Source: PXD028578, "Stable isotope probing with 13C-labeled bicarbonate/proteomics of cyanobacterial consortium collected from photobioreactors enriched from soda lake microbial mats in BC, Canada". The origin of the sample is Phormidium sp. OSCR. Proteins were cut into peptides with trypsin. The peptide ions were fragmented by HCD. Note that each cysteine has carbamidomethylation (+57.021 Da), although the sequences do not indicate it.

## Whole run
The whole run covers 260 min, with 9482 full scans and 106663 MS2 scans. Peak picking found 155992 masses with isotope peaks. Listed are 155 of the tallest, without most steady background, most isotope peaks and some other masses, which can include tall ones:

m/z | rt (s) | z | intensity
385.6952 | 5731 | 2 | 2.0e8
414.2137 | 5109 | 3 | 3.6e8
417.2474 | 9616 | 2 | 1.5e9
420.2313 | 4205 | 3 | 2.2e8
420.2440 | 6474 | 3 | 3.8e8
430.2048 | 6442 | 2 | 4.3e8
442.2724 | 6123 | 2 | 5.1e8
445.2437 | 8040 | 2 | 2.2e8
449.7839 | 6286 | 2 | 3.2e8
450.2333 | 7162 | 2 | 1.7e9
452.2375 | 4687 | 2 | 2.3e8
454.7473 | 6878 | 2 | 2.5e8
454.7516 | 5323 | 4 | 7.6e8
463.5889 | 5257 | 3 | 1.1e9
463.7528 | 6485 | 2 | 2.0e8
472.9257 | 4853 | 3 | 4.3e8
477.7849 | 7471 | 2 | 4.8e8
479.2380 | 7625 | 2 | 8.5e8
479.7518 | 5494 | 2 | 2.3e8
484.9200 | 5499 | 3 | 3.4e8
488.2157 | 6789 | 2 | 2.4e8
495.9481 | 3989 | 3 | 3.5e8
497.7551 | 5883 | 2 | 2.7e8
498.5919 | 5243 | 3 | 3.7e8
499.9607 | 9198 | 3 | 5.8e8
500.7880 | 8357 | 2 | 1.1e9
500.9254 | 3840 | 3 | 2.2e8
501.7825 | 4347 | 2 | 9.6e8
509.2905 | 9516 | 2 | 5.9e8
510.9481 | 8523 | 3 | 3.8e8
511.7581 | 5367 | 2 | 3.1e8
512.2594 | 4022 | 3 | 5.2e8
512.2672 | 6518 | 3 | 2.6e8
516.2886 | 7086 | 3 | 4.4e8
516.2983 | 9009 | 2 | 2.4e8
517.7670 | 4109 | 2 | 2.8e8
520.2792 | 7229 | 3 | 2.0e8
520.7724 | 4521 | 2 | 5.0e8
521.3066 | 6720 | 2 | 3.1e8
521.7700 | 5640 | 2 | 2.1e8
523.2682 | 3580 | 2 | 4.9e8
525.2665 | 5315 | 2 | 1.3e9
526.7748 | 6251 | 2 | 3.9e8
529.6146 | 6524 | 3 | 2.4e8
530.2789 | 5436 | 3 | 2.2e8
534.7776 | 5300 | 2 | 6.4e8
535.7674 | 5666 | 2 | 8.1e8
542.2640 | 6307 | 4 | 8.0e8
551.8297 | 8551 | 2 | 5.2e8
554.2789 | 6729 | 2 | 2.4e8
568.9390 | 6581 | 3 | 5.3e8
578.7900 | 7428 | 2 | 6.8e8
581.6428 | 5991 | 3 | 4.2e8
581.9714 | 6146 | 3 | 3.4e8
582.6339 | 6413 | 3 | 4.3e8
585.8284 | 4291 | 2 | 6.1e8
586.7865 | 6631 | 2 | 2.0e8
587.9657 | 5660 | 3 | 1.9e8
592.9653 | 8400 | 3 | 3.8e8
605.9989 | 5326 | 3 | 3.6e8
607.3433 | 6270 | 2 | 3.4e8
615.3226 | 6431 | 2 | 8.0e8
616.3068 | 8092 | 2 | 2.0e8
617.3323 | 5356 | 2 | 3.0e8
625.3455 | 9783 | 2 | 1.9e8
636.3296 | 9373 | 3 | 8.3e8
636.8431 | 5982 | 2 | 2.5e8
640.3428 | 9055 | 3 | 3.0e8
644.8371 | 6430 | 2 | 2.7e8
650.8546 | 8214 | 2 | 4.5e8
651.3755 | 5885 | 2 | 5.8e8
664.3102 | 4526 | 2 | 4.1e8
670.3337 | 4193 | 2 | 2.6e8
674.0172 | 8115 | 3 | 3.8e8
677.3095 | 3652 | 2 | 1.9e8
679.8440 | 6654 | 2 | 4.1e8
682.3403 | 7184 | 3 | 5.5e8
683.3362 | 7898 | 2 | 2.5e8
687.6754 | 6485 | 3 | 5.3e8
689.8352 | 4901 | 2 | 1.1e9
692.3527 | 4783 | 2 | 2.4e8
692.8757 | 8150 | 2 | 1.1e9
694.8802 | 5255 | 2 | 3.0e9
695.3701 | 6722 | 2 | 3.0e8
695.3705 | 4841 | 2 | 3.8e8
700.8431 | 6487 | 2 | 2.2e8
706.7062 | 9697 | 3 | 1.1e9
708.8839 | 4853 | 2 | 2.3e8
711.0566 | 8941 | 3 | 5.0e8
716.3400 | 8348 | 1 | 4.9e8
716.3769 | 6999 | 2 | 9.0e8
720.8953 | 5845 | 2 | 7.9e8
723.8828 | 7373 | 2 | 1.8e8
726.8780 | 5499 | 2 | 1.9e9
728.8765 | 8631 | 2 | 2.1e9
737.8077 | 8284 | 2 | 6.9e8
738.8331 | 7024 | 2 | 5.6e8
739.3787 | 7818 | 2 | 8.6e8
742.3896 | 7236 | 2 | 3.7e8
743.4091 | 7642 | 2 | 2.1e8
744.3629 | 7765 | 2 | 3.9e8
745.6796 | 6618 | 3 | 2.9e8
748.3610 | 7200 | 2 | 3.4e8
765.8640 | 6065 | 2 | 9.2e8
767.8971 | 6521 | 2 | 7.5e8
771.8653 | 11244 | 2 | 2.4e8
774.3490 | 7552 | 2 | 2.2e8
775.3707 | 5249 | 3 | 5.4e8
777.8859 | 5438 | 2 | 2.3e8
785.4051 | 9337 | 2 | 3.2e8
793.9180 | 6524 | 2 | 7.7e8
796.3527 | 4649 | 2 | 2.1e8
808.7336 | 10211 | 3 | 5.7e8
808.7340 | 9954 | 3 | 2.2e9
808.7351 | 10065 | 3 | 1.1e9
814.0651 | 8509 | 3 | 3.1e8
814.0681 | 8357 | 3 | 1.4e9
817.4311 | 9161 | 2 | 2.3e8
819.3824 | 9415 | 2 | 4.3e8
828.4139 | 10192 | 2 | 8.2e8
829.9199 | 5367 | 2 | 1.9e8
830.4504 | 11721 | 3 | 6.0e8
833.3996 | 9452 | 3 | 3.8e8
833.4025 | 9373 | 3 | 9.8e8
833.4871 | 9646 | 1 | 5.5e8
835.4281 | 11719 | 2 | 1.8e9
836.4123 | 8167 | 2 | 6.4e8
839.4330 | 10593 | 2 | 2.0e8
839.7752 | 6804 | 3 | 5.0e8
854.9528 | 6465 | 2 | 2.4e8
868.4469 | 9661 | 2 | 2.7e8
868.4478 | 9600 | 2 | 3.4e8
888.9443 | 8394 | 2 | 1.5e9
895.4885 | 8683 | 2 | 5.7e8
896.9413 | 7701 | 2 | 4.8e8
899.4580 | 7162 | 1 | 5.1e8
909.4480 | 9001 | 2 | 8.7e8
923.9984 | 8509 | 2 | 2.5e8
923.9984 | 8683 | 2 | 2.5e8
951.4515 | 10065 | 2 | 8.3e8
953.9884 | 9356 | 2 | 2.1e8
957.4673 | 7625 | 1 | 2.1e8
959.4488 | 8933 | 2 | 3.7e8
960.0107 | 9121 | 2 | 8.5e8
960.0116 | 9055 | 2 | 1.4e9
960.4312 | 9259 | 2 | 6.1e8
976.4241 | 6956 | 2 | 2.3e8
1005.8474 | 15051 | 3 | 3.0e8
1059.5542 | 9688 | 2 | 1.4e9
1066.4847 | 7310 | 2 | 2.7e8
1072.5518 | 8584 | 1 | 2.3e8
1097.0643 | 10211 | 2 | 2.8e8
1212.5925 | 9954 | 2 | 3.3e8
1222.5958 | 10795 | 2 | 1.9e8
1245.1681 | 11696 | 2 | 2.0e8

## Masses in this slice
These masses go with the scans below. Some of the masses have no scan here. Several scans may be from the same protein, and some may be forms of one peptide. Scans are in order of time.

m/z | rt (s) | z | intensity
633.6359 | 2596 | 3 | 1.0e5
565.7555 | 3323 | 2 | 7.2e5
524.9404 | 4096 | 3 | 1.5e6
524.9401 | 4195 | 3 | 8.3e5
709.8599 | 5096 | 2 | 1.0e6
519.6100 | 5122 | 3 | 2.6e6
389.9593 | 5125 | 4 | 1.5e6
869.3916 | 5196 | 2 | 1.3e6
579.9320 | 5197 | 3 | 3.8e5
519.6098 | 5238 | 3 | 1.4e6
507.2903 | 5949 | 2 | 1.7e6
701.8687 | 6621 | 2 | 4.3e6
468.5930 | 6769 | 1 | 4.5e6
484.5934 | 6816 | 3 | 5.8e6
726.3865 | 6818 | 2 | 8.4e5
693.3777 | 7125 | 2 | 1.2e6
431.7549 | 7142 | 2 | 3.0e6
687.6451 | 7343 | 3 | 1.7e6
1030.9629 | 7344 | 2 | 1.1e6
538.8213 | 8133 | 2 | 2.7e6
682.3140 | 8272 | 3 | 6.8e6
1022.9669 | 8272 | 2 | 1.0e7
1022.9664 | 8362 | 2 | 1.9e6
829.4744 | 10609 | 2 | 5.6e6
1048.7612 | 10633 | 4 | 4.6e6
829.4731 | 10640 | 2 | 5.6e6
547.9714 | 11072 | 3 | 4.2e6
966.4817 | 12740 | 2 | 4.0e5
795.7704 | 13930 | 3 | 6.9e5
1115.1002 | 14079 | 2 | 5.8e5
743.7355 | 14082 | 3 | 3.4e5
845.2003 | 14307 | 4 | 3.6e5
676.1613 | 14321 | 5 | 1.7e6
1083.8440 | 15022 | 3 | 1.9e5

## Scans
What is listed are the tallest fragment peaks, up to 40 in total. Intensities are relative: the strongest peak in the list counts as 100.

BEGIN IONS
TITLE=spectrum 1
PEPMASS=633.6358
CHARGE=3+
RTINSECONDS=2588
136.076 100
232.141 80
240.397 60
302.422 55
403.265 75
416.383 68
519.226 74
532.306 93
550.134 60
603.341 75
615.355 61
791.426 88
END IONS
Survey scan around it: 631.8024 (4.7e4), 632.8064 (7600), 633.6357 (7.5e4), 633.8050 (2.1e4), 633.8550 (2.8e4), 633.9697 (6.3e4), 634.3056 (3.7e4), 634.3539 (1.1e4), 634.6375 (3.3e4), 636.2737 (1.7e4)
Annotated peaks: y4 403.265, y5 +E 532.306, y6 +A 603.341, y8 +ST 791.426, immonium Y 136.076
Rank 1: TTQM(+15.99)QGPNYASTAEGKAK (confidence 0.60)

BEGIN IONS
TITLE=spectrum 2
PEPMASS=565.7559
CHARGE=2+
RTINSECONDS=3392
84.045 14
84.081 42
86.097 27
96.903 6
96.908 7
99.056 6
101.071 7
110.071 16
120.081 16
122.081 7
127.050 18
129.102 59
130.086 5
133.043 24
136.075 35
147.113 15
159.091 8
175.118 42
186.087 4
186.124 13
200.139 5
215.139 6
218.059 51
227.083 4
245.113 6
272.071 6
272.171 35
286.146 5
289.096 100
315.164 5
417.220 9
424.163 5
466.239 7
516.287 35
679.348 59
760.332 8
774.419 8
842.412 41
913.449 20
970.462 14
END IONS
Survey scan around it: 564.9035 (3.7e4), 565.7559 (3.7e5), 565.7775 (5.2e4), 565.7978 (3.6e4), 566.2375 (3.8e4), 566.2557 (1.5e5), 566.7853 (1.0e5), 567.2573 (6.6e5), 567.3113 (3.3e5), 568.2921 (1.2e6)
Annotated peaks: y1 +R 175.118, y3 +NQ 417.220, y4 +V 516.287, y5 +Y 679.348, y6 +Y 842.412, y7 +A 913.449, y8 +G 970.462, b2 +CG 218.059, b3 +A 289.096, a1 133.043, immonium Q-NH3 84.045, immonium Q 101.071, immonium Y 136.075
Rank 1: CGAYYVNQR (confidence 0.99)
Protein: Small ribosomal subunit protein uS2 (rpsB, K9VLG3, Phormidium nigroviride)

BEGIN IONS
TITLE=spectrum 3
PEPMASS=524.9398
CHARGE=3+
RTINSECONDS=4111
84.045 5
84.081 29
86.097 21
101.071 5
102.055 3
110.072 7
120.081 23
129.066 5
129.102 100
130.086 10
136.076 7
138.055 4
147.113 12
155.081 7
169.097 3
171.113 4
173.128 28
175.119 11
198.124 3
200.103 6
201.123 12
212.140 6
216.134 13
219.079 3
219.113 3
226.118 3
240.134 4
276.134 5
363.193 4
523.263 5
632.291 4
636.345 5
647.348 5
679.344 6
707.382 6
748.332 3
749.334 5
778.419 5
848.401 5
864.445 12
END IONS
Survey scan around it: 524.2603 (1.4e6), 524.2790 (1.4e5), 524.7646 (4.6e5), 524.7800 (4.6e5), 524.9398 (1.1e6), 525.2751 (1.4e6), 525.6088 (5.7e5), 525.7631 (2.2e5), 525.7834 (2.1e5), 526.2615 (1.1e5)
Annotated peaks: y1 +K 147.113, y8 864.445, y12++ 679.344, b2 +SK 216.134, y1-H2O 129.102, y1-NH3 130.086, y12-CH4SO++ 647.348, b2-H2O 198.124, immonium E-H2O 84.045, immonium K-NH3 84.081, immonium L/I 86.097, immonium E 102.055, immonium F 120.081
Rank 1: SKFAM(+15.99)KPGLSFSEK (confidence 0.90)

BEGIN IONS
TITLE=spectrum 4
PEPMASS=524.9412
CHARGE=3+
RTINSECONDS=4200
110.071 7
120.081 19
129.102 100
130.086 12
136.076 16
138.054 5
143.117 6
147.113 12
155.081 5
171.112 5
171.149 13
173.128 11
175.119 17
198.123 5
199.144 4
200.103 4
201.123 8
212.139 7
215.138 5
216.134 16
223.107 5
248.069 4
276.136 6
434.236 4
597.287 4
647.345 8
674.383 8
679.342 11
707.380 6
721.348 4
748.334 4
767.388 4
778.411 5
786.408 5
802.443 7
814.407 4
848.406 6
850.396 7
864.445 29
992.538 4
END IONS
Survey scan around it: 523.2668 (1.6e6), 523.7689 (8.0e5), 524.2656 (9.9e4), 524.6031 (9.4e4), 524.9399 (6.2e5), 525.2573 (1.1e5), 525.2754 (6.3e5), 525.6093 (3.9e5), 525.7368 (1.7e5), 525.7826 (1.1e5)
Same precursor as scan 3. Recurring here: that scan's b2, y1, y8 and y12++.
Annotated peaks: y1 +K 147.113, y5 597.287, y7 +GL 767.388, y8 +P 864.445, y9 +K 992.538, y12++ +FAM(+15.99) 679.342, b2 +SK 216.134, b4 +FA 434.236, y1-H2O 129.102, y1-NH3 130.086, y12-CH4SO++ 647.345, b2-H2O 198.123, immonium F 120.081
Rank 1: SKFAM(+15.99)KPGLSFSEK (confidence 0.99)

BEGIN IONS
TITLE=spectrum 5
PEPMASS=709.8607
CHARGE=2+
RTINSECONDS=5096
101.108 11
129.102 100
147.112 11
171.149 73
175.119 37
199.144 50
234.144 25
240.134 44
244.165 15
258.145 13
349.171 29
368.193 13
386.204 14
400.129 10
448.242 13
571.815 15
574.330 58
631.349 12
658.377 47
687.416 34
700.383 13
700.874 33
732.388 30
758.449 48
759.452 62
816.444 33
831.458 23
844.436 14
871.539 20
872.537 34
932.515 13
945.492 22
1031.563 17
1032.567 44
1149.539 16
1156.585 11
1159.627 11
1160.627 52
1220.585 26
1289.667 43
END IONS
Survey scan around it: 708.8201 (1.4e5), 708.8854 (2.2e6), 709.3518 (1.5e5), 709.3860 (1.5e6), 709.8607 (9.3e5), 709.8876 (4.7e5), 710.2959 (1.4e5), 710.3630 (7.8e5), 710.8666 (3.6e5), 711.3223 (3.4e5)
Annotated peaks: y1 +K 147.112, y2 +S 234.144, y3 +D 349.171, y4 +V 448.242, y6 +PL 658.377, y8 +GT 816.444, y9 +E 945.492, y11 +GM(+15.99) 1149.539, y12 +A 1220.585, b2 +VV 199.144, y1-H2O 129.102, y12-CH4SO 1156.585, a2 171.149, immonium K 101.108
Rank 1: VVAGM(+15.99)EGTPLVDSK (confidence 0.99)
Protein: ATP-dependent zinc metalloprotease FtsH (ftsH, K9VLW1, Phormidium nigroviride)
Probably mixed in: KEQCLALGTQLR (2+, m/z 708.89): y1 175.119, b2 258.145, b3 386.204, y5 574.330, y6 687.416, y7 758.449, y8 871.539, y9 1031.563, y10 1159.627

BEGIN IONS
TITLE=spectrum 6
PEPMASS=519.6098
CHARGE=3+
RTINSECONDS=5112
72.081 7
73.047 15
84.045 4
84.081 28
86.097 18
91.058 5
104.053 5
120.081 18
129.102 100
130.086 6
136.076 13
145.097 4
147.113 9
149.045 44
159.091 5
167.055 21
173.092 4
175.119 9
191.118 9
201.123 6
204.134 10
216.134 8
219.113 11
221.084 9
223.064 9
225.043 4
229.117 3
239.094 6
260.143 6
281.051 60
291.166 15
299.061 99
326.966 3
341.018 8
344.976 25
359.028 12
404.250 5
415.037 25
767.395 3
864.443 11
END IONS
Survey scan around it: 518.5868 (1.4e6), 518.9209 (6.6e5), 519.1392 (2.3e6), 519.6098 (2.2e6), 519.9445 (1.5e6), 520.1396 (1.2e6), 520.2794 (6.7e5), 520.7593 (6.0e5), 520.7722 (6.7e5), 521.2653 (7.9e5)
Compared with scan 3, the neutral mass is about 15.99 Da lighter. The peaks in common include that scan's b2, y1 and y8.
Annotated peaks: y1 +K 147.113, y7 767.395, y8 +P 864.443, b2 +SK 216.134, y1-H2O 129.102, y1-NH3 130.086, y3-H2O++ 173.092, immonium E-H2O 84.045, immonium K-NH3 84.081, immonium L/I 86.097, immonium M 104.053, immonium F 120.081
Rank 1: SKFAMKPGLSFSEK (confidence 0.90)

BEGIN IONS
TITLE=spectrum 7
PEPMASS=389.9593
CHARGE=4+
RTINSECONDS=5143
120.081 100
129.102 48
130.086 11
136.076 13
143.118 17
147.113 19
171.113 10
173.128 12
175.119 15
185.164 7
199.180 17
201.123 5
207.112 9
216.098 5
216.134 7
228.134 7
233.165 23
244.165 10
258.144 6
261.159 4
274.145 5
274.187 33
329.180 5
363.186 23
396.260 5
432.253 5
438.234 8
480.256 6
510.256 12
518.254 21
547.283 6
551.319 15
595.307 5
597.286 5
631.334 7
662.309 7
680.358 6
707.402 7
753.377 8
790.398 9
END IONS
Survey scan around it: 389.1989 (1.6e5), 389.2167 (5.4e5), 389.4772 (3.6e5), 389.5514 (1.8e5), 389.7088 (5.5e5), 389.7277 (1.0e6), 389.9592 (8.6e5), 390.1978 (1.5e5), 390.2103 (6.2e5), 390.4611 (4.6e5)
Relative to scan 4, the neutral mass is about 15.99 Da lighter. Shared peaks include scan 4's b2, y1 and y5.
Annotated peaks: y1 +K 147.113, y3 +SE 363.186, y4 +F 510.256, y5 +S 597.286, b2 +SK 216.134, y1-H2O 129.102, y1-NH3 130.086, y2-H2O 258.144, int. KPGL 396.260, immonium F 120.081
Rank 1: SKFAMKPGLSFSEK (confidence 0.90)

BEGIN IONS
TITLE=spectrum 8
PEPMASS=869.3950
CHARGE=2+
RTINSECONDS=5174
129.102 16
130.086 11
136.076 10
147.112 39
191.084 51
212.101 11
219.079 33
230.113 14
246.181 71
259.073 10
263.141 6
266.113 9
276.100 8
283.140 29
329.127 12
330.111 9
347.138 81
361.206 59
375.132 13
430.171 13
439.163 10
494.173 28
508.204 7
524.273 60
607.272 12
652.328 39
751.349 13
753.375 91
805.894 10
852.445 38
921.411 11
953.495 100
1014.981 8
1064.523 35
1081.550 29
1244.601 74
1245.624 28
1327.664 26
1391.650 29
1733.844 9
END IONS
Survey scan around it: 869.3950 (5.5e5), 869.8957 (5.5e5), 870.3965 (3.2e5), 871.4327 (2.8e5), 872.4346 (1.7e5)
Annotated peaks: y1 +K 147.112, y2 +V 246.181, y3 +D 361.206, y4 +Y 524.273, y5 +Q 652.328, y6 +T 753.375, y7 +V 852.445, y8 +T 953.495, y9 +Q 1081.550, y10 +Y 1244.601, y11 +M(+15.99) 1391.650, b2 +M(+15.99)A 219.079, b3 +Q 347.138, b4 +M(+15.99) 494.173, y1-H2O 129.102, y1-NH3 130.086, y9-NH3 1064.523, y12-H2O++ 751.349, b3-CH4SO 283.140, b3-H2O 329.127, b3-NH3 330.111, b4-CH4SO 430.171, b8-CH4SO 921.411, a2 191.084, int. QT-H2O 212.101, int. QT 230.113, int. QM(+15.99) 276.100, int. QM(+15.99)Y 439.163, int. TQYD 508.204, immonium Y 136.076
Rank 1: M(+15.99)AQM(+15.99)YQTVTQYDVK (confidence 0.99)

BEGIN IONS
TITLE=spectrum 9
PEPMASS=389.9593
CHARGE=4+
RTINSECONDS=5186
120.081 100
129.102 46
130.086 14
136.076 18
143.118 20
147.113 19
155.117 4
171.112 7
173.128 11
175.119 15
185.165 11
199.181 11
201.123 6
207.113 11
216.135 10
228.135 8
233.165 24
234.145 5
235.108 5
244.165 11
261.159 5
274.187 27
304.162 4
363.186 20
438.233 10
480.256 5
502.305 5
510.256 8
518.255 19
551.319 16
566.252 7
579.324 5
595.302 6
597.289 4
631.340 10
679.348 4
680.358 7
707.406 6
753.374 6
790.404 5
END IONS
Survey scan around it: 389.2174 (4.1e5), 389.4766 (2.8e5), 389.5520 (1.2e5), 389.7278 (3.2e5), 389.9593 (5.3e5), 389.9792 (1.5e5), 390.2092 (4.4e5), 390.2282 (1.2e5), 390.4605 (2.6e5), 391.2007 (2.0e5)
Same precursor as scan 7. Recurring here: that scan's b2, y1, y3, y4 and y5.
Annotated peaks: y1 +K 147.113, y3 +SE 363.186, y4 +F 510.256, y5 +S 597.289, b2 +SK 216.135, y1-H2O 129.102, y1-NH3 130.086, immonium F 120.081
Rank 1: SKFAMKPGLSFSEK (confidence 0.90)

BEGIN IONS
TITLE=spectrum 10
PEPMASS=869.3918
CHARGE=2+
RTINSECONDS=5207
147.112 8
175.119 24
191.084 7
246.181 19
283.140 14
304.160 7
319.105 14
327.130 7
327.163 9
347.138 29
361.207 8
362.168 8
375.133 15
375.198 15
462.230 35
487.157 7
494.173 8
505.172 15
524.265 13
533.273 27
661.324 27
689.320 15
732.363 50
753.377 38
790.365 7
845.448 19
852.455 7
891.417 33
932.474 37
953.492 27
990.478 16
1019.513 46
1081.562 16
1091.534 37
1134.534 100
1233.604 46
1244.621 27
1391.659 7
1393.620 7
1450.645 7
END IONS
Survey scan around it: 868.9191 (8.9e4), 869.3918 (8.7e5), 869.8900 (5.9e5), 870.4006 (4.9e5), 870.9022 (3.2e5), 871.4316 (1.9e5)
Same precursor as scan 8. Shared peaks include that scan's y3, y4, y6, y7, y8, y9, y10 and y11.
Annotated peaks: y1 +K 147.112, y2 +V 246.181, y3 +D 361.207, y4 +Y 524.265, y6 +TQ 753.377, y7 +V 852.455, y8 +T 953.492, y9 +Q 1081.562, y10 +Y 1244.621, y11 +M(+15.99) 1391.659, b3 +M(+15.99)AQ 347.138, b4 +M(+15.99) 494.173, b3-CH4SO 283.140, a2 191.084
Rank 1: M(+15.99)AQM(+15.99)YQTVTQYDVK (confidence 0.99)

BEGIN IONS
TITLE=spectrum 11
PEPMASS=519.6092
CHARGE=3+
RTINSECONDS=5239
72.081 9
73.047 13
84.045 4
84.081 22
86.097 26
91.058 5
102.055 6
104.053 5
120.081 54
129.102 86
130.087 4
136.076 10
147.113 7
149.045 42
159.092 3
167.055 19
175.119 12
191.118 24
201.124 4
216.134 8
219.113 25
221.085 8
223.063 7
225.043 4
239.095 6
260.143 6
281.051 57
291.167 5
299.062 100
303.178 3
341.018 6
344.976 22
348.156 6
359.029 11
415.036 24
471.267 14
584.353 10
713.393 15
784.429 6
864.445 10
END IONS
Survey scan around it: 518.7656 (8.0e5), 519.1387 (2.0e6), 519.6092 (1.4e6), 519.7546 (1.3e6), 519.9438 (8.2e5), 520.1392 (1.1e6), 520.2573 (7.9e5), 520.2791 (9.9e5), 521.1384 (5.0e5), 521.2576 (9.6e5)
Same precursor as scan 6, but 2 min later. Recurring here: scan 6's b2, y1 and y8.
Annotated peaks: y1 +K 147.113, y8 864.445, b2 +SK 216.134, y1-H2O 129.102, y1-NH3 130.087, immonium E-H2O 84.045, immonium K-NH3 84.081, immonium L/I 86.097, immonium E 102.055, immonium M 104.053, immonium F 120.081
Rank 1: SKFAMKPGLSFSEK (confidence 0.60)

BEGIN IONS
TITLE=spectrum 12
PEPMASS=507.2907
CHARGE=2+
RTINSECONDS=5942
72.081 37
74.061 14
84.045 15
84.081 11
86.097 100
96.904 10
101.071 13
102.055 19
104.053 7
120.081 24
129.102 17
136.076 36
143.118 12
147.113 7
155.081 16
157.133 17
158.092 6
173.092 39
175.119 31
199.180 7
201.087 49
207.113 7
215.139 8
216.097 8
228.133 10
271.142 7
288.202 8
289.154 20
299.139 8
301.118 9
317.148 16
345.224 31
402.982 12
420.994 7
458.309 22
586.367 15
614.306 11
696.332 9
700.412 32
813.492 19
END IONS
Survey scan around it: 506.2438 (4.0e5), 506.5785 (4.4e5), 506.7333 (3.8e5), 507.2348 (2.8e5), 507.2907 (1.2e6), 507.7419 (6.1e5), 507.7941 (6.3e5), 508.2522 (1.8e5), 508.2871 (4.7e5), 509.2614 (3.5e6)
Annotated peaks: y1 +R 175.119, y2 +L 288.202, y3 +G 345.224, y4 +L 458.309, y5 +Q 586.367, y6 +N 700.412, y7 +L 813.492, b2 +AE 201.087, y1-NH3 158.092, a2 173.092, int. LN 228.133, immonium E-H2O 84.045, immonium L/I 86.097, immonium Q 101.071, immonium E 102.055
Rank 1: AELNQLGLR (confidence 0.99)

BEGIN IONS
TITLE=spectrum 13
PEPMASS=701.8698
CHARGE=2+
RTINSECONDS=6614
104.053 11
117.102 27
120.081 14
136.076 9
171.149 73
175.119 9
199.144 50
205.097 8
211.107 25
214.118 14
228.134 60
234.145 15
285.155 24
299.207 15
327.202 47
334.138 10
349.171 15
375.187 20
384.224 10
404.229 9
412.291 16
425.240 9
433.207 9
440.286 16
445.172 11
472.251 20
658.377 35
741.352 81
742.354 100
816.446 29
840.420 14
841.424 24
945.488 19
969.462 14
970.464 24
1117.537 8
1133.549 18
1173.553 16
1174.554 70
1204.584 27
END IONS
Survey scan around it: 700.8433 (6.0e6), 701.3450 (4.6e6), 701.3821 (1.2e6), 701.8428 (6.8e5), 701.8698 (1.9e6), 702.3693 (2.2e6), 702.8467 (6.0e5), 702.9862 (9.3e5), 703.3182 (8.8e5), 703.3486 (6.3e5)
Compared with scan 5, this peptide measures about 15.98 Da lighter. Recurring here: that scan's b2, y2, y3, y6, y8 and y9. Shifted by that mass: scan 5's y11 to 1133.549, y12 to 1204.584.
Annotated peaks: y2 +SK 234.145, y3 +D 349.171, y6 +PLV 658.377, y8 +GT 816.446, y9 +E 945.488, y11 +GM 1133.549, y12 +A 1204.584, b2 +VV 199.144, b4 +AG 327.202, a2 171.149, a4 299.207, int. VAG 228.134, int. PLVD 425.240, immonium M 104.053
Rank 1: VVAGMEGTPLVDSK (confidence 0.90)
Protein: ATP-dependent zinc metalloprotease FtsH (ftsH, K9VLW1, Phormidium nigroviride)

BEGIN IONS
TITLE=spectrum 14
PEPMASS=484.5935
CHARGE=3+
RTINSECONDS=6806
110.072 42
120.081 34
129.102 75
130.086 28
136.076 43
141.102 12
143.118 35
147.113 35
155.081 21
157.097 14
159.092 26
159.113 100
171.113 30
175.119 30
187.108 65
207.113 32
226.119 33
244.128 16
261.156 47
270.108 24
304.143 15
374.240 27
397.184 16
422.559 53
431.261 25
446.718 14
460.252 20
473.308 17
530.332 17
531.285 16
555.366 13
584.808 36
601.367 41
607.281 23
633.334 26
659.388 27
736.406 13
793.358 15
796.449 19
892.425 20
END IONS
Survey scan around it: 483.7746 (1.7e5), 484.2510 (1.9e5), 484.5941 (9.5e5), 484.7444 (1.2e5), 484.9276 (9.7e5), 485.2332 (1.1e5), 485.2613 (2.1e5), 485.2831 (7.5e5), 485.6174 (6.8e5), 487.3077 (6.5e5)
Annotated peaks: y1 +K 147.113, y2 +N 261.156, y3 +I 374.240, y4 +V 473.308, y5 +W 659.388, y6 +H 796.449, y10++ 584.808, y11++ +P 633.334, y11+++ 422.559, b2 +VS 187.108, y1-H2O 129.102, y1-NH3 130.086, y2-NH3 244.128, a2 159.113, int. PG 155.081, int. PGD 270.108, int. PGDTVH 607.281, immonium H 110.072, immonium W 159.092
Rank 1: VSPGDTVHWVINK (confidence 0.99)

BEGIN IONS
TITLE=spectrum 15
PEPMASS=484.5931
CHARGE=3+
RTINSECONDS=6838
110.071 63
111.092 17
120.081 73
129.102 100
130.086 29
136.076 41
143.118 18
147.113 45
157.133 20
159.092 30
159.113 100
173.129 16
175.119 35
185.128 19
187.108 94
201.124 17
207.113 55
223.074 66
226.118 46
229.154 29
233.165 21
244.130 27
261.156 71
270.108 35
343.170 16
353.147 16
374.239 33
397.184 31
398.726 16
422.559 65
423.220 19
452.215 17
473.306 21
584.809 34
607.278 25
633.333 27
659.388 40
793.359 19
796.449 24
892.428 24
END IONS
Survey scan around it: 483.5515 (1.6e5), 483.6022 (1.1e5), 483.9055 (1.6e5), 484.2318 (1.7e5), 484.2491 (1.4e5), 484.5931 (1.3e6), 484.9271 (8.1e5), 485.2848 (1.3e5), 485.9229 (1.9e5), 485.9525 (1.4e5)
The same precursor as scan 14. Shared peaks include that scan's y2, y3, y4, y5, y6, y10++, y11++ and y11+++.
Annotated peaks: y1 +K 147.113, y2 +N 261.156, y3 +I 374.239, y4 +V 473.306, y5 +W 659.388, y6 +H 796.449, y6++ 398.726, y10++ 584.809, y11++ +P 633.333, y11+++ 422.559, b2 +VS 187.108, y1-H2O 129.102, y1-NH3 130.086, y2-NH3 244.130, a2 159.113, int. TV-CO 173.129, int. TV 201.124, int. PGD 270.108, immonium H 110.071, immonium W 159.092
Rank 1: VSPGDTVHWVINK (confidence 0.99)

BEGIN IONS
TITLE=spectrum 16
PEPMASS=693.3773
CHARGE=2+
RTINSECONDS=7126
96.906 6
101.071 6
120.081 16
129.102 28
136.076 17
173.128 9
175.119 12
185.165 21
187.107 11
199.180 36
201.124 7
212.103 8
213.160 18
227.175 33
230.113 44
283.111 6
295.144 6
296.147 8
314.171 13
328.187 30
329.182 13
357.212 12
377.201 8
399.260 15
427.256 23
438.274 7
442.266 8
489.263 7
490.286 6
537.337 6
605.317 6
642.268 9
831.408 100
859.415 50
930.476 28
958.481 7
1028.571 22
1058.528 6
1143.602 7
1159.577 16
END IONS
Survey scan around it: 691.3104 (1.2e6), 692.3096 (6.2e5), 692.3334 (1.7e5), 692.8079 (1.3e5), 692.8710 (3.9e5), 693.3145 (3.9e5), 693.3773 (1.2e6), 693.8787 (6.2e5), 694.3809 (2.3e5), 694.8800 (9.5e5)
Annotated peaks: none
Rank 1: none found

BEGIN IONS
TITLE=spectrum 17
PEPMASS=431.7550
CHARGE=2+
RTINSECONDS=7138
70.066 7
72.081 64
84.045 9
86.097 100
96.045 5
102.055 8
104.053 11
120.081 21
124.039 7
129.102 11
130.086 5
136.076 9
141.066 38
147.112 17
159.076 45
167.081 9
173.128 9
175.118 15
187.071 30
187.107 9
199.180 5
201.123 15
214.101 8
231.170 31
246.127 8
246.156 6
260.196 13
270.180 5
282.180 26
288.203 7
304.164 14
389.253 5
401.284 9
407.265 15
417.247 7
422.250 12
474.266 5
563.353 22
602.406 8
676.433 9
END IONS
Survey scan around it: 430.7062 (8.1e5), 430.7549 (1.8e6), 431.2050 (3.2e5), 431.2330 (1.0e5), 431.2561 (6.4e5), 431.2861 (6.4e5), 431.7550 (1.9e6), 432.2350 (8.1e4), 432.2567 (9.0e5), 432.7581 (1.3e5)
Annotated peaks: y1 +K 147.112, y2 +I 260.196, y3 +F 407.265, y5 +GV 563.353, y5++ 282.180, y6 +L 676.433, b2 +GE 187.071, y1-H2O 129.102, y1-NH3 130.086, y3-H2O 389.253, a2 159.076, int. LGV 270.180, int. GVF 304.164, int. LGVF 417.247, immonium V 72.081, immonium E-H2O 84.045, immonium L/I 86.097, immonium E 102.055, immonium F 120.081
Rank 1: GELGVFIK (confidence 0.98)

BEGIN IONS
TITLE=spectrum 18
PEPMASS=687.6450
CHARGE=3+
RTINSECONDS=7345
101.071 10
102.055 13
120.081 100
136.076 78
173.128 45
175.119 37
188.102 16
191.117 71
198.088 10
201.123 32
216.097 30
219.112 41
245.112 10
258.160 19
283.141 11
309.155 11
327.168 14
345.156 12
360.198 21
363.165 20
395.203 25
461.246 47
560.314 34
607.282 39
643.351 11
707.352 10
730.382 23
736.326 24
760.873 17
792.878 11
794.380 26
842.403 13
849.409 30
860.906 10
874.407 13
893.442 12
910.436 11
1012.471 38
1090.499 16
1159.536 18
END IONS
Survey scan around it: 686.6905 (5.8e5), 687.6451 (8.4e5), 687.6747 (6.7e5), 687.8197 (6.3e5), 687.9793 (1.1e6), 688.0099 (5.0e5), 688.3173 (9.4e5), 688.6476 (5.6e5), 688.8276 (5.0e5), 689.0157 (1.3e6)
Annotated peaks: y1 +R 175.119, y3 +AN 360.198, y4 +T 461.246, y5 +V 560.314, y6 +M(+15.99) 707.352, y7 +S 794.380, b2 +AF 219.112, y6-CH4SO 643.351, y7-CH4SO 730.382, y8-CH4SO 893.442, a2 191.117, int. VT-CO 173.128, int. VT 201.123, int. PTQ-H2O 309.155, int. PTQ 327.168, immonium Q 101.071, immonium E 102.055, immonium F 120.081, immonium Y 136.076
Rank 1: AFEPTQAEETYSM(+15.99)VTANR (confidence 0.90)
Protein: Photosystem II D2 protein (psbD, A0A1U7J1L0, Phormidium tenue)
Probably mixed in: NTFYIEPDYGR (2+, m/z 687.82): b2 216.097, b3 363.165, y3 395.203, y5 607.282, y6 736.326, y7 849.409, y8 1012.471, y9 1159.536

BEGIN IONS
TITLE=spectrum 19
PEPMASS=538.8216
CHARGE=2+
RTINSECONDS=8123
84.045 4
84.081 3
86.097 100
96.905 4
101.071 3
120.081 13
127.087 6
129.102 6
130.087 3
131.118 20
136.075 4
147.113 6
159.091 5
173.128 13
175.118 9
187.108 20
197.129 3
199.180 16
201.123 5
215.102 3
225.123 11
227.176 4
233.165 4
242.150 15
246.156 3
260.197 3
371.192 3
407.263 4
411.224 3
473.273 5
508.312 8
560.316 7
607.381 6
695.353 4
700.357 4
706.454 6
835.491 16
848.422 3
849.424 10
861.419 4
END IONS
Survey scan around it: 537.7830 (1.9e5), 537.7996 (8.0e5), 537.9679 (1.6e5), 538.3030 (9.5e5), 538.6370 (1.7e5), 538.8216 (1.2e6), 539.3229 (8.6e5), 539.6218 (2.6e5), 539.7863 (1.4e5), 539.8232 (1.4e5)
Annotated peaks: y1 +K 147.113, y2 +L 260.197, y3 +F 407.263, y4 +T 508.312, y5 +V 607.381, y6 +V 706.454, y7 +E 835.491, b2 +LQ 242.150, b3 +E 371.192, y1-H2O 129.102, y1-NH3 130.087, y8-H2O++ 473.273, b2-NH3 225.123, int. VT-CO 173.128, int. VT 201.123, immonium E-H2O 84.045, immonium K-NH3 84.081, immonium L/I 86.097, immonium Q 101.071, immonium F 120.081
Rank 1: LQEVVTFLK (confidence 0.99)
Protein: ATP-dependent zinc metalloprotease FtsH (ftsH, K9VLW1, Phormidium nigroviride)

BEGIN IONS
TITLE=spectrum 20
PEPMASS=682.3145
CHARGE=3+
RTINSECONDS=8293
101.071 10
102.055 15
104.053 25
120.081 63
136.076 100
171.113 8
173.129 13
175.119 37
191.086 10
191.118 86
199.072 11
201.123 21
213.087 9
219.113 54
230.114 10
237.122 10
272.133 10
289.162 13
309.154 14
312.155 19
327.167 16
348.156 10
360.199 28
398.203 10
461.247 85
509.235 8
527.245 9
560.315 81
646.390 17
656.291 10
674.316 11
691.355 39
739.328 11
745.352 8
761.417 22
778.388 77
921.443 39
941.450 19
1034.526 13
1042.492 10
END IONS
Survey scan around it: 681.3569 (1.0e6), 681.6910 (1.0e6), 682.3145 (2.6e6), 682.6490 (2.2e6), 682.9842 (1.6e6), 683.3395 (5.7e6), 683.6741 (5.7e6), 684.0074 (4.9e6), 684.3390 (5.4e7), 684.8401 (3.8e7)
Relative to scan 18, this peptide measures about 15.99 Da lighter. Recurring here: scan 18's b2, y1, y3, y4 and y5. Shifted by that mass: scan 18's y6 to 691.355, y7 to 778.388.
Annotated peaks: y1 +R 175.119, y2 +N 289.162, y3 +A 360.199, y4 +T 461.247, y5 +V 560.315, y6 +M 691.355, y7 +S 778.388, y8 +Y 941.450, y9 +T 1042.492, b2 +AF 219.113, b3 +E 348.156, b6 +PTQ 674.316, b7 +A 745.352, y2-NH3 272.133, a2 191.118, int. VT-CO 173.129, int. VT 201.123, int. TQ 230.114, int. PTQ-H2O 309.154, int. PTQ 327.167, int. PTQA 398.203, int. PTQAE 527.245, int. PTQAEE 656.291, immonium Q 101.071, immonium E 102.055, immonium M 104.053, immonium F 120.081, immonium Y 136.076
Rank 1: AFEPTQAEETYSMVTANR (confidence 0.99)
Protein: Photosystem II D2 protein (psbD, A0A1U7J1L0, Phormidium tenue)

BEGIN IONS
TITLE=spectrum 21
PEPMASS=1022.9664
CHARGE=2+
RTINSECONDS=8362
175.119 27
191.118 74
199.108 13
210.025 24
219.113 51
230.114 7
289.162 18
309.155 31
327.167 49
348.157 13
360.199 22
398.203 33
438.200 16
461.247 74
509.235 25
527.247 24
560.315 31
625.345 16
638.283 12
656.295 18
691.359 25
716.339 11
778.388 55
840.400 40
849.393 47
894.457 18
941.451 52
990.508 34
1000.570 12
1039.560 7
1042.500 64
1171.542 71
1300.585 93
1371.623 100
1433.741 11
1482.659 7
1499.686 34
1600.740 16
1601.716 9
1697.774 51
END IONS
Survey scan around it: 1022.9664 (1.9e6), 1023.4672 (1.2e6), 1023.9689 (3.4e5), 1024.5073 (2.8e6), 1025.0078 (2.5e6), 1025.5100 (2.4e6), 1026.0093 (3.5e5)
The same neutral mass as scan 20, in a different charge state. The peaks in common include scan 20's y2, y3, y4, y5, y6, y7, y8 and y9.
Annotated peaks: y1 +R 175.119, y2 +N 289.162, y3 +A 360.199, y4 +T 461.247, y5 +V 560.315, y6 +M 691.359, y7 +S 778.388, y8 +Y 941.451, y9 +T 1042.500, y10 +E 1171.542, y11 +E 1300.585, y12 +A 1371.623, y13 +Q 1499.686, y14 +T 1600.740, y15 +P 1697.774, y15++ 849.393, b2 +AF 219.113, b3 +E 348.157, y13-NH3 1482.659, a2 191.118, int. PT 199.108, int. TQ 230.114, int. PTQ-H2O 309.155, int. PTQ 327.167, int. PTQA 398.203, int. PTQAE 527.247
Rank 1: AFEPTQAEETYSMVTANR (confidence 0.99)
Protein: Photosystem II D2 protein (psbD, A0A1U7J1L0, Phormidium tenue)

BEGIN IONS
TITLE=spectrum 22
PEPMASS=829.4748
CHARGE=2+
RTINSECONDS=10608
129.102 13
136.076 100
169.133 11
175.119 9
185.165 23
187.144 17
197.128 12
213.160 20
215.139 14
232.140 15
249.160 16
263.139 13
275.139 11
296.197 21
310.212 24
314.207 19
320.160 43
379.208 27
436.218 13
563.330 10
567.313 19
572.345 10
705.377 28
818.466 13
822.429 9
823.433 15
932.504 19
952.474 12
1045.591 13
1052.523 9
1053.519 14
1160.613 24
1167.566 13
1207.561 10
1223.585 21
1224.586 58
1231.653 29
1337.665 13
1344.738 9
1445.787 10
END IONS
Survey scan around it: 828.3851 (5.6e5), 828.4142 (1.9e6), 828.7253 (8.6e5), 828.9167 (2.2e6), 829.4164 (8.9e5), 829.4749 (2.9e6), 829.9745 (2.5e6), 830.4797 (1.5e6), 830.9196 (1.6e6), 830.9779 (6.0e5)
Annotated peaks: none
Rank 1: not identified

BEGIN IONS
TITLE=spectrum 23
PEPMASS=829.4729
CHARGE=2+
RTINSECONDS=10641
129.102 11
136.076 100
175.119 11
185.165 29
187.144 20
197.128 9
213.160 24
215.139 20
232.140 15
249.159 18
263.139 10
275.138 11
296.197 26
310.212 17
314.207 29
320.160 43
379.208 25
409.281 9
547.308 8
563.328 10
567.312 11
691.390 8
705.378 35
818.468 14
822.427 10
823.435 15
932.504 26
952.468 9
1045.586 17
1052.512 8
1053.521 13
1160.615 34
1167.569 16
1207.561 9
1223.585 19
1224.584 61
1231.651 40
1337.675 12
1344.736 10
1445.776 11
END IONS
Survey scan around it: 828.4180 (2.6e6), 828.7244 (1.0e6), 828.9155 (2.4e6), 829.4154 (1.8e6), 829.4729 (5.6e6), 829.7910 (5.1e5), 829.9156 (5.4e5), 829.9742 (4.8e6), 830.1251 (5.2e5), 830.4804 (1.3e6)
Annotated peaks: none
Rank 1: unassigned

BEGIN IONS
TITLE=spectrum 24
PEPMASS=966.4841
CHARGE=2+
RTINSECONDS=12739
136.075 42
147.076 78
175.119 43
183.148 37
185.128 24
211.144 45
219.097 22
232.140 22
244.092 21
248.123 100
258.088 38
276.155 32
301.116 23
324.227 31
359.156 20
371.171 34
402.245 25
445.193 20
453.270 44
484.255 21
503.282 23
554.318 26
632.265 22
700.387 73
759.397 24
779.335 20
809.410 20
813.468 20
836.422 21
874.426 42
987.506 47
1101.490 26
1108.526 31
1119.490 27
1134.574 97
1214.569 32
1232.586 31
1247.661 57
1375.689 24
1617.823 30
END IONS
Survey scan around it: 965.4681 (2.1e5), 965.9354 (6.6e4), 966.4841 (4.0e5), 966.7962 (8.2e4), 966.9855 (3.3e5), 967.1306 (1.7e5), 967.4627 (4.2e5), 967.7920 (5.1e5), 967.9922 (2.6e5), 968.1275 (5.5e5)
Annotated peaks: y1 +R 175.119, y2 +G 232.140, y4 +AV 402.245, y7 +EID 759.397, y8 +D 874.426, y9 +I 987.506, y10 +F 1134.574, y11 +I 1247.661, y14 +PCI 1617.823, y14++ 809.410, b2 +EN 244.092, y15-NH3++ 836.422, int. PCI 371.171, int. PCII 484.255
Rank 1: ENAPCIIFIDEIDAVGR (confidence 0.75); ENAPCLIFIDEIDAVGR (confidence 0.25)
Protein: ATP-dependent zinc metalloprotease FtsH (ftsH, K9VLW1, Phormidium nigroviride)

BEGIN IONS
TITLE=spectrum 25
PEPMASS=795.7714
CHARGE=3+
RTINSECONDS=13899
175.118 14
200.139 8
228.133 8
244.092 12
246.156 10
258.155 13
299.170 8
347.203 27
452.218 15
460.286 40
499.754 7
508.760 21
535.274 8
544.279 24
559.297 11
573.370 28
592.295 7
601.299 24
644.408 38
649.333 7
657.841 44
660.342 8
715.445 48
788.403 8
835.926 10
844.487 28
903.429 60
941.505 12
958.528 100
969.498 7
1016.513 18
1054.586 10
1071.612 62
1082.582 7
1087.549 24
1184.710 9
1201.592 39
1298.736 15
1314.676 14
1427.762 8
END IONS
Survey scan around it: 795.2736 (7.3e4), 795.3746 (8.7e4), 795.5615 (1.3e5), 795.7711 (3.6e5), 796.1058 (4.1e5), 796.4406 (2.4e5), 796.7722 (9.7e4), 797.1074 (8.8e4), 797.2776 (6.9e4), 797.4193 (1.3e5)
Annotated peaks: y1 +R 175.118, y2 +A 246.156, y3 +T 347.203, y4 +L 460.286, y5 +I 573.370, y6 +A 644.408, y7 +A 715.445, y8 +E 844.487, y9 +N 958.528, y10 +L 1071.612, y12 +NL 1298.736, b2 +RT 258.155, b5 +PGF 559.297, b6 +T 660.342, b8 +GA 788.403, b9 +D 903.429, b9++ 452.218, b10 +L 1016.513, b10++ 508.760, b11 +A 1087.549, b11++ 544.279, b12 +N 1201.592, b12++ 601.299, b13 +L 1314.676, b13++ 657.841, b14 +L 1427.762, b16++ +NE 835.926, y9-NH3 941.505, y10-NH3 1054.586, b10-H2O++ 499.754, b11-H2O++ 535.274, b12-H2O++ 592.295, b13-NH3++ 649.333, int. NL-CO 200.139, int. NL 228.133, int. NE 244.092, int. LAN 299.170
Rank 1: RTPGFTGADLANLLNEAAILTAR (confidence 0.99)
Protein: ATP-dependent zinc metalloprotease FtsH (ftsH, K9VLW1, Phormidium nigroviride)

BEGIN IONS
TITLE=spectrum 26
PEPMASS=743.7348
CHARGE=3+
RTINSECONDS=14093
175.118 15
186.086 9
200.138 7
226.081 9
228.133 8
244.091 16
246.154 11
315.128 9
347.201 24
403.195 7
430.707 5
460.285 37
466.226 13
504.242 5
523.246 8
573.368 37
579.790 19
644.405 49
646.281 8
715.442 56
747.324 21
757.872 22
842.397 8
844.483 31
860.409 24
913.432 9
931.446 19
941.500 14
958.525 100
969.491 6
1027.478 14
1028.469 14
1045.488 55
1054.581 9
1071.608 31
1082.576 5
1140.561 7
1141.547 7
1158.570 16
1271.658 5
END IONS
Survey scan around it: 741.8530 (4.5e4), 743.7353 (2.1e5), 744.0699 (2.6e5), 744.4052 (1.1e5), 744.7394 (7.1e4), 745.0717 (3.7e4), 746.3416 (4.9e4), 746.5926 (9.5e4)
Against scan 25, this peptide measures about 156.11 Da lighter. Recurring here: scan 25's y3, y4, y5, y6, y7, y8, y9 and y10. Shifted by that mass: scan 25's b5 to 403.195 (b4 here), b6 to 504.242 (b5 here), b9 to 747.324 (b8 here), b10 to 860.409 (b9 here), b11 to 931.446 (b10 here).
Annotated peaks: y1 +R 175.118, y2 +A 246.154, y3 +T 347.201, y4 +L 460.285, y5 +I 573.368, y6 +A 644.405, y7 +A 715.442, y8 +E 844.483, y9 +N 958.525, y10 +L 1071.608, b4 403.195, b5 +T 504.242, b8 +GAD 747.324, b9 +L 860.409, b10 +A 931.446, b11 +N 1045.488, b12 +L 1158.570, b13 +L 1271.658, y9-NH3 941.500, y10-NH3 1054.581, b9-H2O 842.397, b10-H2O 913.432, b11-H2O 1027.478, b11-NH3 1028.469, b12-H2O 1140.561, b12-NH3 1141.547, a3 228.133, int. AN 186.086, int. NE-H2O 226.081, int. NE 244.091, int. NEA 315.128
Rank 1: TPGFTGADLANLLNEAAILTAR (confidence 0.98)
Protein: ATP-dependent zinc metalloprotease FtsH (ftsH, K9VLW1, Phormidium nigroviride)

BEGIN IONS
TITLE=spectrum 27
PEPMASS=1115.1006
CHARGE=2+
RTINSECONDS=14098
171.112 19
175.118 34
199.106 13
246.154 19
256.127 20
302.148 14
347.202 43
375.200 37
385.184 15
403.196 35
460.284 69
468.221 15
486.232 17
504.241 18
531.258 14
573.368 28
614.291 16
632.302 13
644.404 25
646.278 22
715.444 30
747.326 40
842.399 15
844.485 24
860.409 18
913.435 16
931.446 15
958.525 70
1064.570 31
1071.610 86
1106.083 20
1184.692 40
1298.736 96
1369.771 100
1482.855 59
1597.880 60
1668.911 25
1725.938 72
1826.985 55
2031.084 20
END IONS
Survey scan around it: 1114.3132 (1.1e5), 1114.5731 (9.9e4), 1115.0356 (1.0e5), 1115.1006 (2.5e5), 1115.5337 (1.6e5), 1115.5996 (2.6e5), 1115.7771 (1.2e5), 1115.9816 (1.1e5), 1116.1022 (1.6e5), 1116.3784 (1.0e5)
The same neutral mass as scan 26, in a different charge state and at about the same time. Shared peaks include scan 26's y3, y4, y5, y6, y7, y8, y9 and y10.
Annotated peaks: y1 +R 175.118, y2 +A 246.154, y3 +T 347.202, y4 +L 460.284, y5 +I 573.368, y6 +A 644.404, y7 +A 715.444, y8 +E 844.485, y9 +N 958.525, y10 +L 1071.610, y11 +L 1184.692, y12 +N 1298.736, y13 +A 1369.771, y14 +L 1482.855, y15 +D 1597.880, y16 +A 1668.911, y17 +G 1725.938, y18 +T 1826.985, y20 +GF 2031.084, y21++ +P 1064.570, b2 +TP 199.106, b3 +G 256.127, b4 +F 403.196, b5 +T 504.241, b7 +GA 632.302, b8 +D 747.326, b9 +L 860.409, b10 +A 931.446, b4-H2O 385.184, b5-H2O 486.232, b7-H2O 614.291, b9-H2O 842.399, b10-H2O 913.435, a2 171.112, a4 375.200, precursor-H2O++ 1106.083, int. PGF 302.148
Rank 1: TPGFTGADLANLLNEAAILTAR (confidence 0.99)
Protein: ATP-dependent zinc metalloprotease FtsH (ftsH, K9VLW1, Phormidium nigroviride)

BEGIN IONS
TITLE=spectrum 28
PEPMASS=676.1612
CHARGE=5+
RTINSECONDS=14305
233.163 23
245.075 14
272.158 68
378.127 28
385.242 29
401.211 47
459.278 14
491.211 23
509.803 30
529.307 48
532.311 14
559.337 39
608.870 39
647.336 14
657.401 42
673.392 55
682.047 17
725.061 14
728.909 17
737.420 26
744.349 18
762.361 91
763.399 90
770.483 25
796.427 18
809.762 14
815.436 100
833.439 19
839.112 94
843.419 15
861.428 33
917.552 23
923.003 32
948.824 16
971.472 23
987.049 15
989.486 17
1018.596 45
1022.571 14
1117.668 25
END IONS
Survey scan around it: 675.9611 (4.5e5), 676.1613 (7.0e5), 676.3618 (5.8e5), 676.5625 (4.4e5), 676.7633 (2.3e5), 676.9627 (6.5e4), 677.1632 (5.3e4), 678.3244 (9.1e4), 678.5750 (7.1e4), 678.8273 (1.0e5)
Annotated peaks: y3 +PER 401.211, y4 +K 529.307, y5 +K 657.401, y6 +L 770.483, y7 +F 917.552, y7++ 459.278, y8 +T 1018.596, y8++ 509.803, y9 +V 1117.668, y9++ 559.337, y10++ +V 608.870, y11++ +E 673.392, y12++ +Q 737.420, y15++ +EEL 923.003, y16++ +K 987.049, y17++ +A 1022.571, y17+++ 682.047, y18+++ +E 725.061, y12-NH3++ 728.909, int. FDD 378.127, int. LFDD 491.211
Rank 1: TGVLFDDVAGVEEAKEELQEVVTFLKKPER via the M+1 peak (confidence 0.90)
Protein: ATP-dependent zinc metalloprotease FtsH (ftsH, K9VLW1, Phormidium nigroviride)

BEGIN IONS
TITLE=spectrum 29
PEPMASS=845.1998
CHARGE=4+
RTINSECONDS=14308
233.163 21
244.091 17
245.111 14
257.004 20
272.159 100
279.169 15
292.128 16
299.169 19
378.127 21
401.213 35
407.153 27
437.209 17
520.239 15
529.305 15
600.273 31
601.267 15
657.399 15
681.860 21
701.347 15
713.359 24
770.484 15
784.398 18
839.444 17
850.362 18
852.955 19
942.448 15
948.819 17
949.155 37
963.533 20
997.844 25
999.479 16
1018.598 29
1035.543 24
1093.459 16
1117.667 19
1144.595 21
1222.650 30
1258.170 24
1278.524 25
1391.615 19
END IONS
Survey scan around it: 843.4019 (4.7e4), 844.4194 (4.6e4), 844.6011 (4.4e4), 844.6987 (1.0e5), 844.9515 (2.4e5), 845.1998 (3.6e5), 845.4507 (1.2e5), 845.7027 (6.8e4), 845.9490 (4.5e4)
Annotated peaks: y3 +PER 401.213, y4 +K 529.305, y5 +K 657.399, y6 +L 770.484, y8 +TF 1018.598, y9 +V 1117.667
Rank 1: TGVLFDDVAGVEEAKEELQEVVTFLKKPER via the M+2 peak (confidence 0.60)
Protein: ATP-dependent zinc metalloprotease FtsH (ftsH, K9VLW1, Phormidium nigroviride), if the peptide is right

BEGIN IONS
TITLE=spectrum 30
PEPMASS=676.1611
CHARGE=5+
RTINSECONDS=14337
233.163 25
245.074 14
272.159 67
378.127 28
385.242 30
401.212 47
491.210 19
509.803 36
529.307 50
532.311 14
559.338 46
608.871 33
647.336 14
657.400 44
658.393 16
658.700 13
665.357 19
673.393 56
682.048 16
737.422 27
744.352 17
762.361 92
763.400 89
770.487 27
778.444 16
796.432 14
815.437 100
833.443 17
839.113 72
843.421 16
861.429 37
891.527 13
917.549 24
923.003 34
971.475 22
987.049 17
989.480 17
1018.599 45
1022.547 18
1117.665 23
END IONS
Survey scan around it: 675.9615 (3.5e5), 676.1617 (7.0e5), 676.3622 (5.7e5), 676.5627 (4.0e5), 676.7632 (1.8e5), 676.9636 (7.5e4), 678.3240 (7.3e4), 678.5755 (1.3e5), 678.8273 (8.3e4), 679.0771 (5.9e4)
Annotated peaks: y3 +PER 401.212, y4 +K 529.307, y5 +K 657.400, y6 +L 770.487, y7 +F 917.549, y8 +T 1018.599, y8++ 509.803, y9 +V 1117.665, y9++ 559.338, y10++ +V 608.871, y11++ +E 673.393, y12++ +Q 737.422, y15++ +EEL 923.003, y16++ +K 987.049, y17+++ +A 682.048, int. FDD 378.127, int. LFDD 491.210
Rank 1: TGVLFDDVAGVEEAKEELQEVVTFLKKPER via the M+1 peak (confidence 0.90)
Protein: ATP-dependent zinc metalloprotease FtsH (ftsH, K9VLW1, Phormidium nigroviride)

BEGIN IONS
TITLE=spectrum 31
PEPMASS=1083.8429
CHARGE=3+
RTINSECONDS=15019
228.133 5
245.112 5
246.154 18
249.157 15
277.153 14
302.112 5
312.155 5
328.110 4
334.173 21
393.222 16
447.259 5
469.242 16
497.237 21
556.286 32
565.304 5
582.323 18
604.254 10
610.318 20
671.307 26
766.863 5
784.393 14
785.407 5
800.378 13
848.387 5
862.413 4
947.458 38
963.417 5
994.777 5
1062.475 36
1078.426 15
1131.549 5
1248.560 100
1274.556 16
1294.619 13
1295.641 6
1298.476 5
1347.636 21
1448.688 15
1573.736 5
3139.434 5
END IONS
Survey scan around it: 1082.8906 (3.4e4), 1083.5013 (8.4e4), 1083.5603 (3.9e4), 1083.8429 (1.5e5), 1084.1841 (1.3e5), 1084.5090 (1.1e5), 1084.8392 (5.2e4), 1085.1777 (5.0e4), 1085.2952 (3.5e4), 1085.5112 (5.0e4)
Annotated peaks: y2 +AR 246.154, y3 +F 393.222, y4 +Y 556.286, y5 +D 671.307, y6 +L 784.393, y7 +Y 947.458, y8 +D 1062.475, y9 +W 1248.560, y10 +V 1347.636, y11 +T 1448.688, b2 +YL 277.153, b3 +G 334.173, b4 +Y 497.237, b5 +L 610.318, b11 1294.619, a2 249.157, a4 469.242, a5 582.323, int. WD 302.112, int. PDD 328.110, int. LGYL 447.259, int. PLYDD 604.254
Rank 1: YLGYLPDDFPLYDDLTVWDYLDYFAR via the M+1 peak (confidence 0.99)

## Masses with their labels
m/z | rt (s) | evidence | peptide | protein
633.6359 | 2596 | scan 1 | TTQM(+15.99)QGPNYASTAEGKAK (uncertain) | -
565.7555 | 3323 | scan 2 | CGAYYVNQR | rpsB
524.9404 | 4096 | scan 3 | SKFAM(+15.99)KPGLSFSEK | -
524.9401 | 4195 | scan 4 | SKFAM(+15.99)KPGLSFSEK | -
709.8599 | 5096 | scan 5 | VVAGM(+15.99)EGTPLVDSK | ftsH
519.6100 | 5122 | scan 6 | SKFAMKPGLSFSEK | -
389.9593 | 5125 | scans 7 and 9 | SKFAMKPGLSFSEK | -
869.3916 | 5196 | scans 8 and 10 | M(+15.99)AQM(+15.99)YQTVTQYDVK | -
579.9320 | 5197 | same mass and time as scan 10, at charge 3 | M(+15.99)AQM(+15.99)YQTVTQYDVK | -
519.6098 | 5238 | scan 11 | SKFAMKPGLSFSEK (uncertain) | -
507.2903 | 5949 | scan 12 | AELNQLGLR | -
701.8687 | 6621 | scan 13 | VVAGMEGTPLVDSK | ftsH
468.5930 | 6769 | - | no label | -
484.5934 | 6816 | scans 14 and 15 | VSPGDTVHWVINK | -
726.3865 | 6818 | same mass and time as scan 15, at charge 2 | VSPGDTVHWVINK | -
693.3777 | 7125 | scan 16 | no label | -
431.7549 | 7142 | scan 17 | GELGVFIK | -
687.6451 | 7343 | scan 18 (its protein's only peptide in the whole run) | AFEPTQAEETYSM(+15.99)VTANR | psbD (rests on one peptide)
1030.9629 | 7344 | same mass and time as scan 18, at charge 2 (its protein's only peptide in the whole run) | AFEPTQAEETYSM(+15.99)VTANR | psbD (rests on one peptide)
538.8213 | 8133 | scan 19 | LQEVVTFLK | ftsH
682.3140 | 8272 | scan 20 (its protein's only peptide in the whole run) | AFEPTQAEETYSMVTANR | psbD (rests on one peptide)
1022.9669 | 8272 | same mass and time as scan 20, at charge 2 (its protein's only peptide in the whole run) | AFEPTQAEETYSMVTANR | psbD (rests on one peptide)
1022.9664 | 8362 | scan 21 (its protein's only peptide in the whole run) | AFEPTQAEETYSMVTANR | psbD (rests on one peptide)
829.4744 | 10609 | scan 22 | no label | -
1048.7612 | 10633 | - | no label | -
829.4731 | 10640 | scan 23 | no label | -
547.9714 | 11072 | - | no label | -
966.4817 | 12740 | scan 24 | ENAPCIIFIDEIDAVGR (I or L uncertain) | ftsH
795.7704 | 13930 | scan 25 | RTPGFTGADLANLLNEAAILTAR | ftsH
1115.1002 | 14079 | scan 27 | TPGFTGADLANLLNEAAILTAR | ftsH
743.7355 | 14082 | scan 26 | TPGFTGADLANLLNEAAILTAR | ftsH
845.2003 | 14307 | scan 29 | TGVLFDDVAGVEEAKEELQEVVTFLKKPER via the M+2 peak (uncertain) | ftsH, if the peptide is right
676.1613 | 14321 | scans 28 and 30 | TGVLFDDVAGVEEAKEELQEVVTFLKKPER via the M+1 peak | ftsH
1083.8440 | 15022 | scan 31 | YLGYLPDDFPLYDDLTVWDYLDYFAR via the M+1 peak | -

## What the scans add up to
- Scans 5, 13, 19, 24, 25, 26, 27, 28 and 30: 6 peptides of ATP-dependent zinc metalloprotease FtsH (ftsH, K9VLW1, Phormidium nigroviride). These scans cover residues 168-197, 263-279, 373-395 and 413-426 of its 628 residues. Scan 29 may belong here too.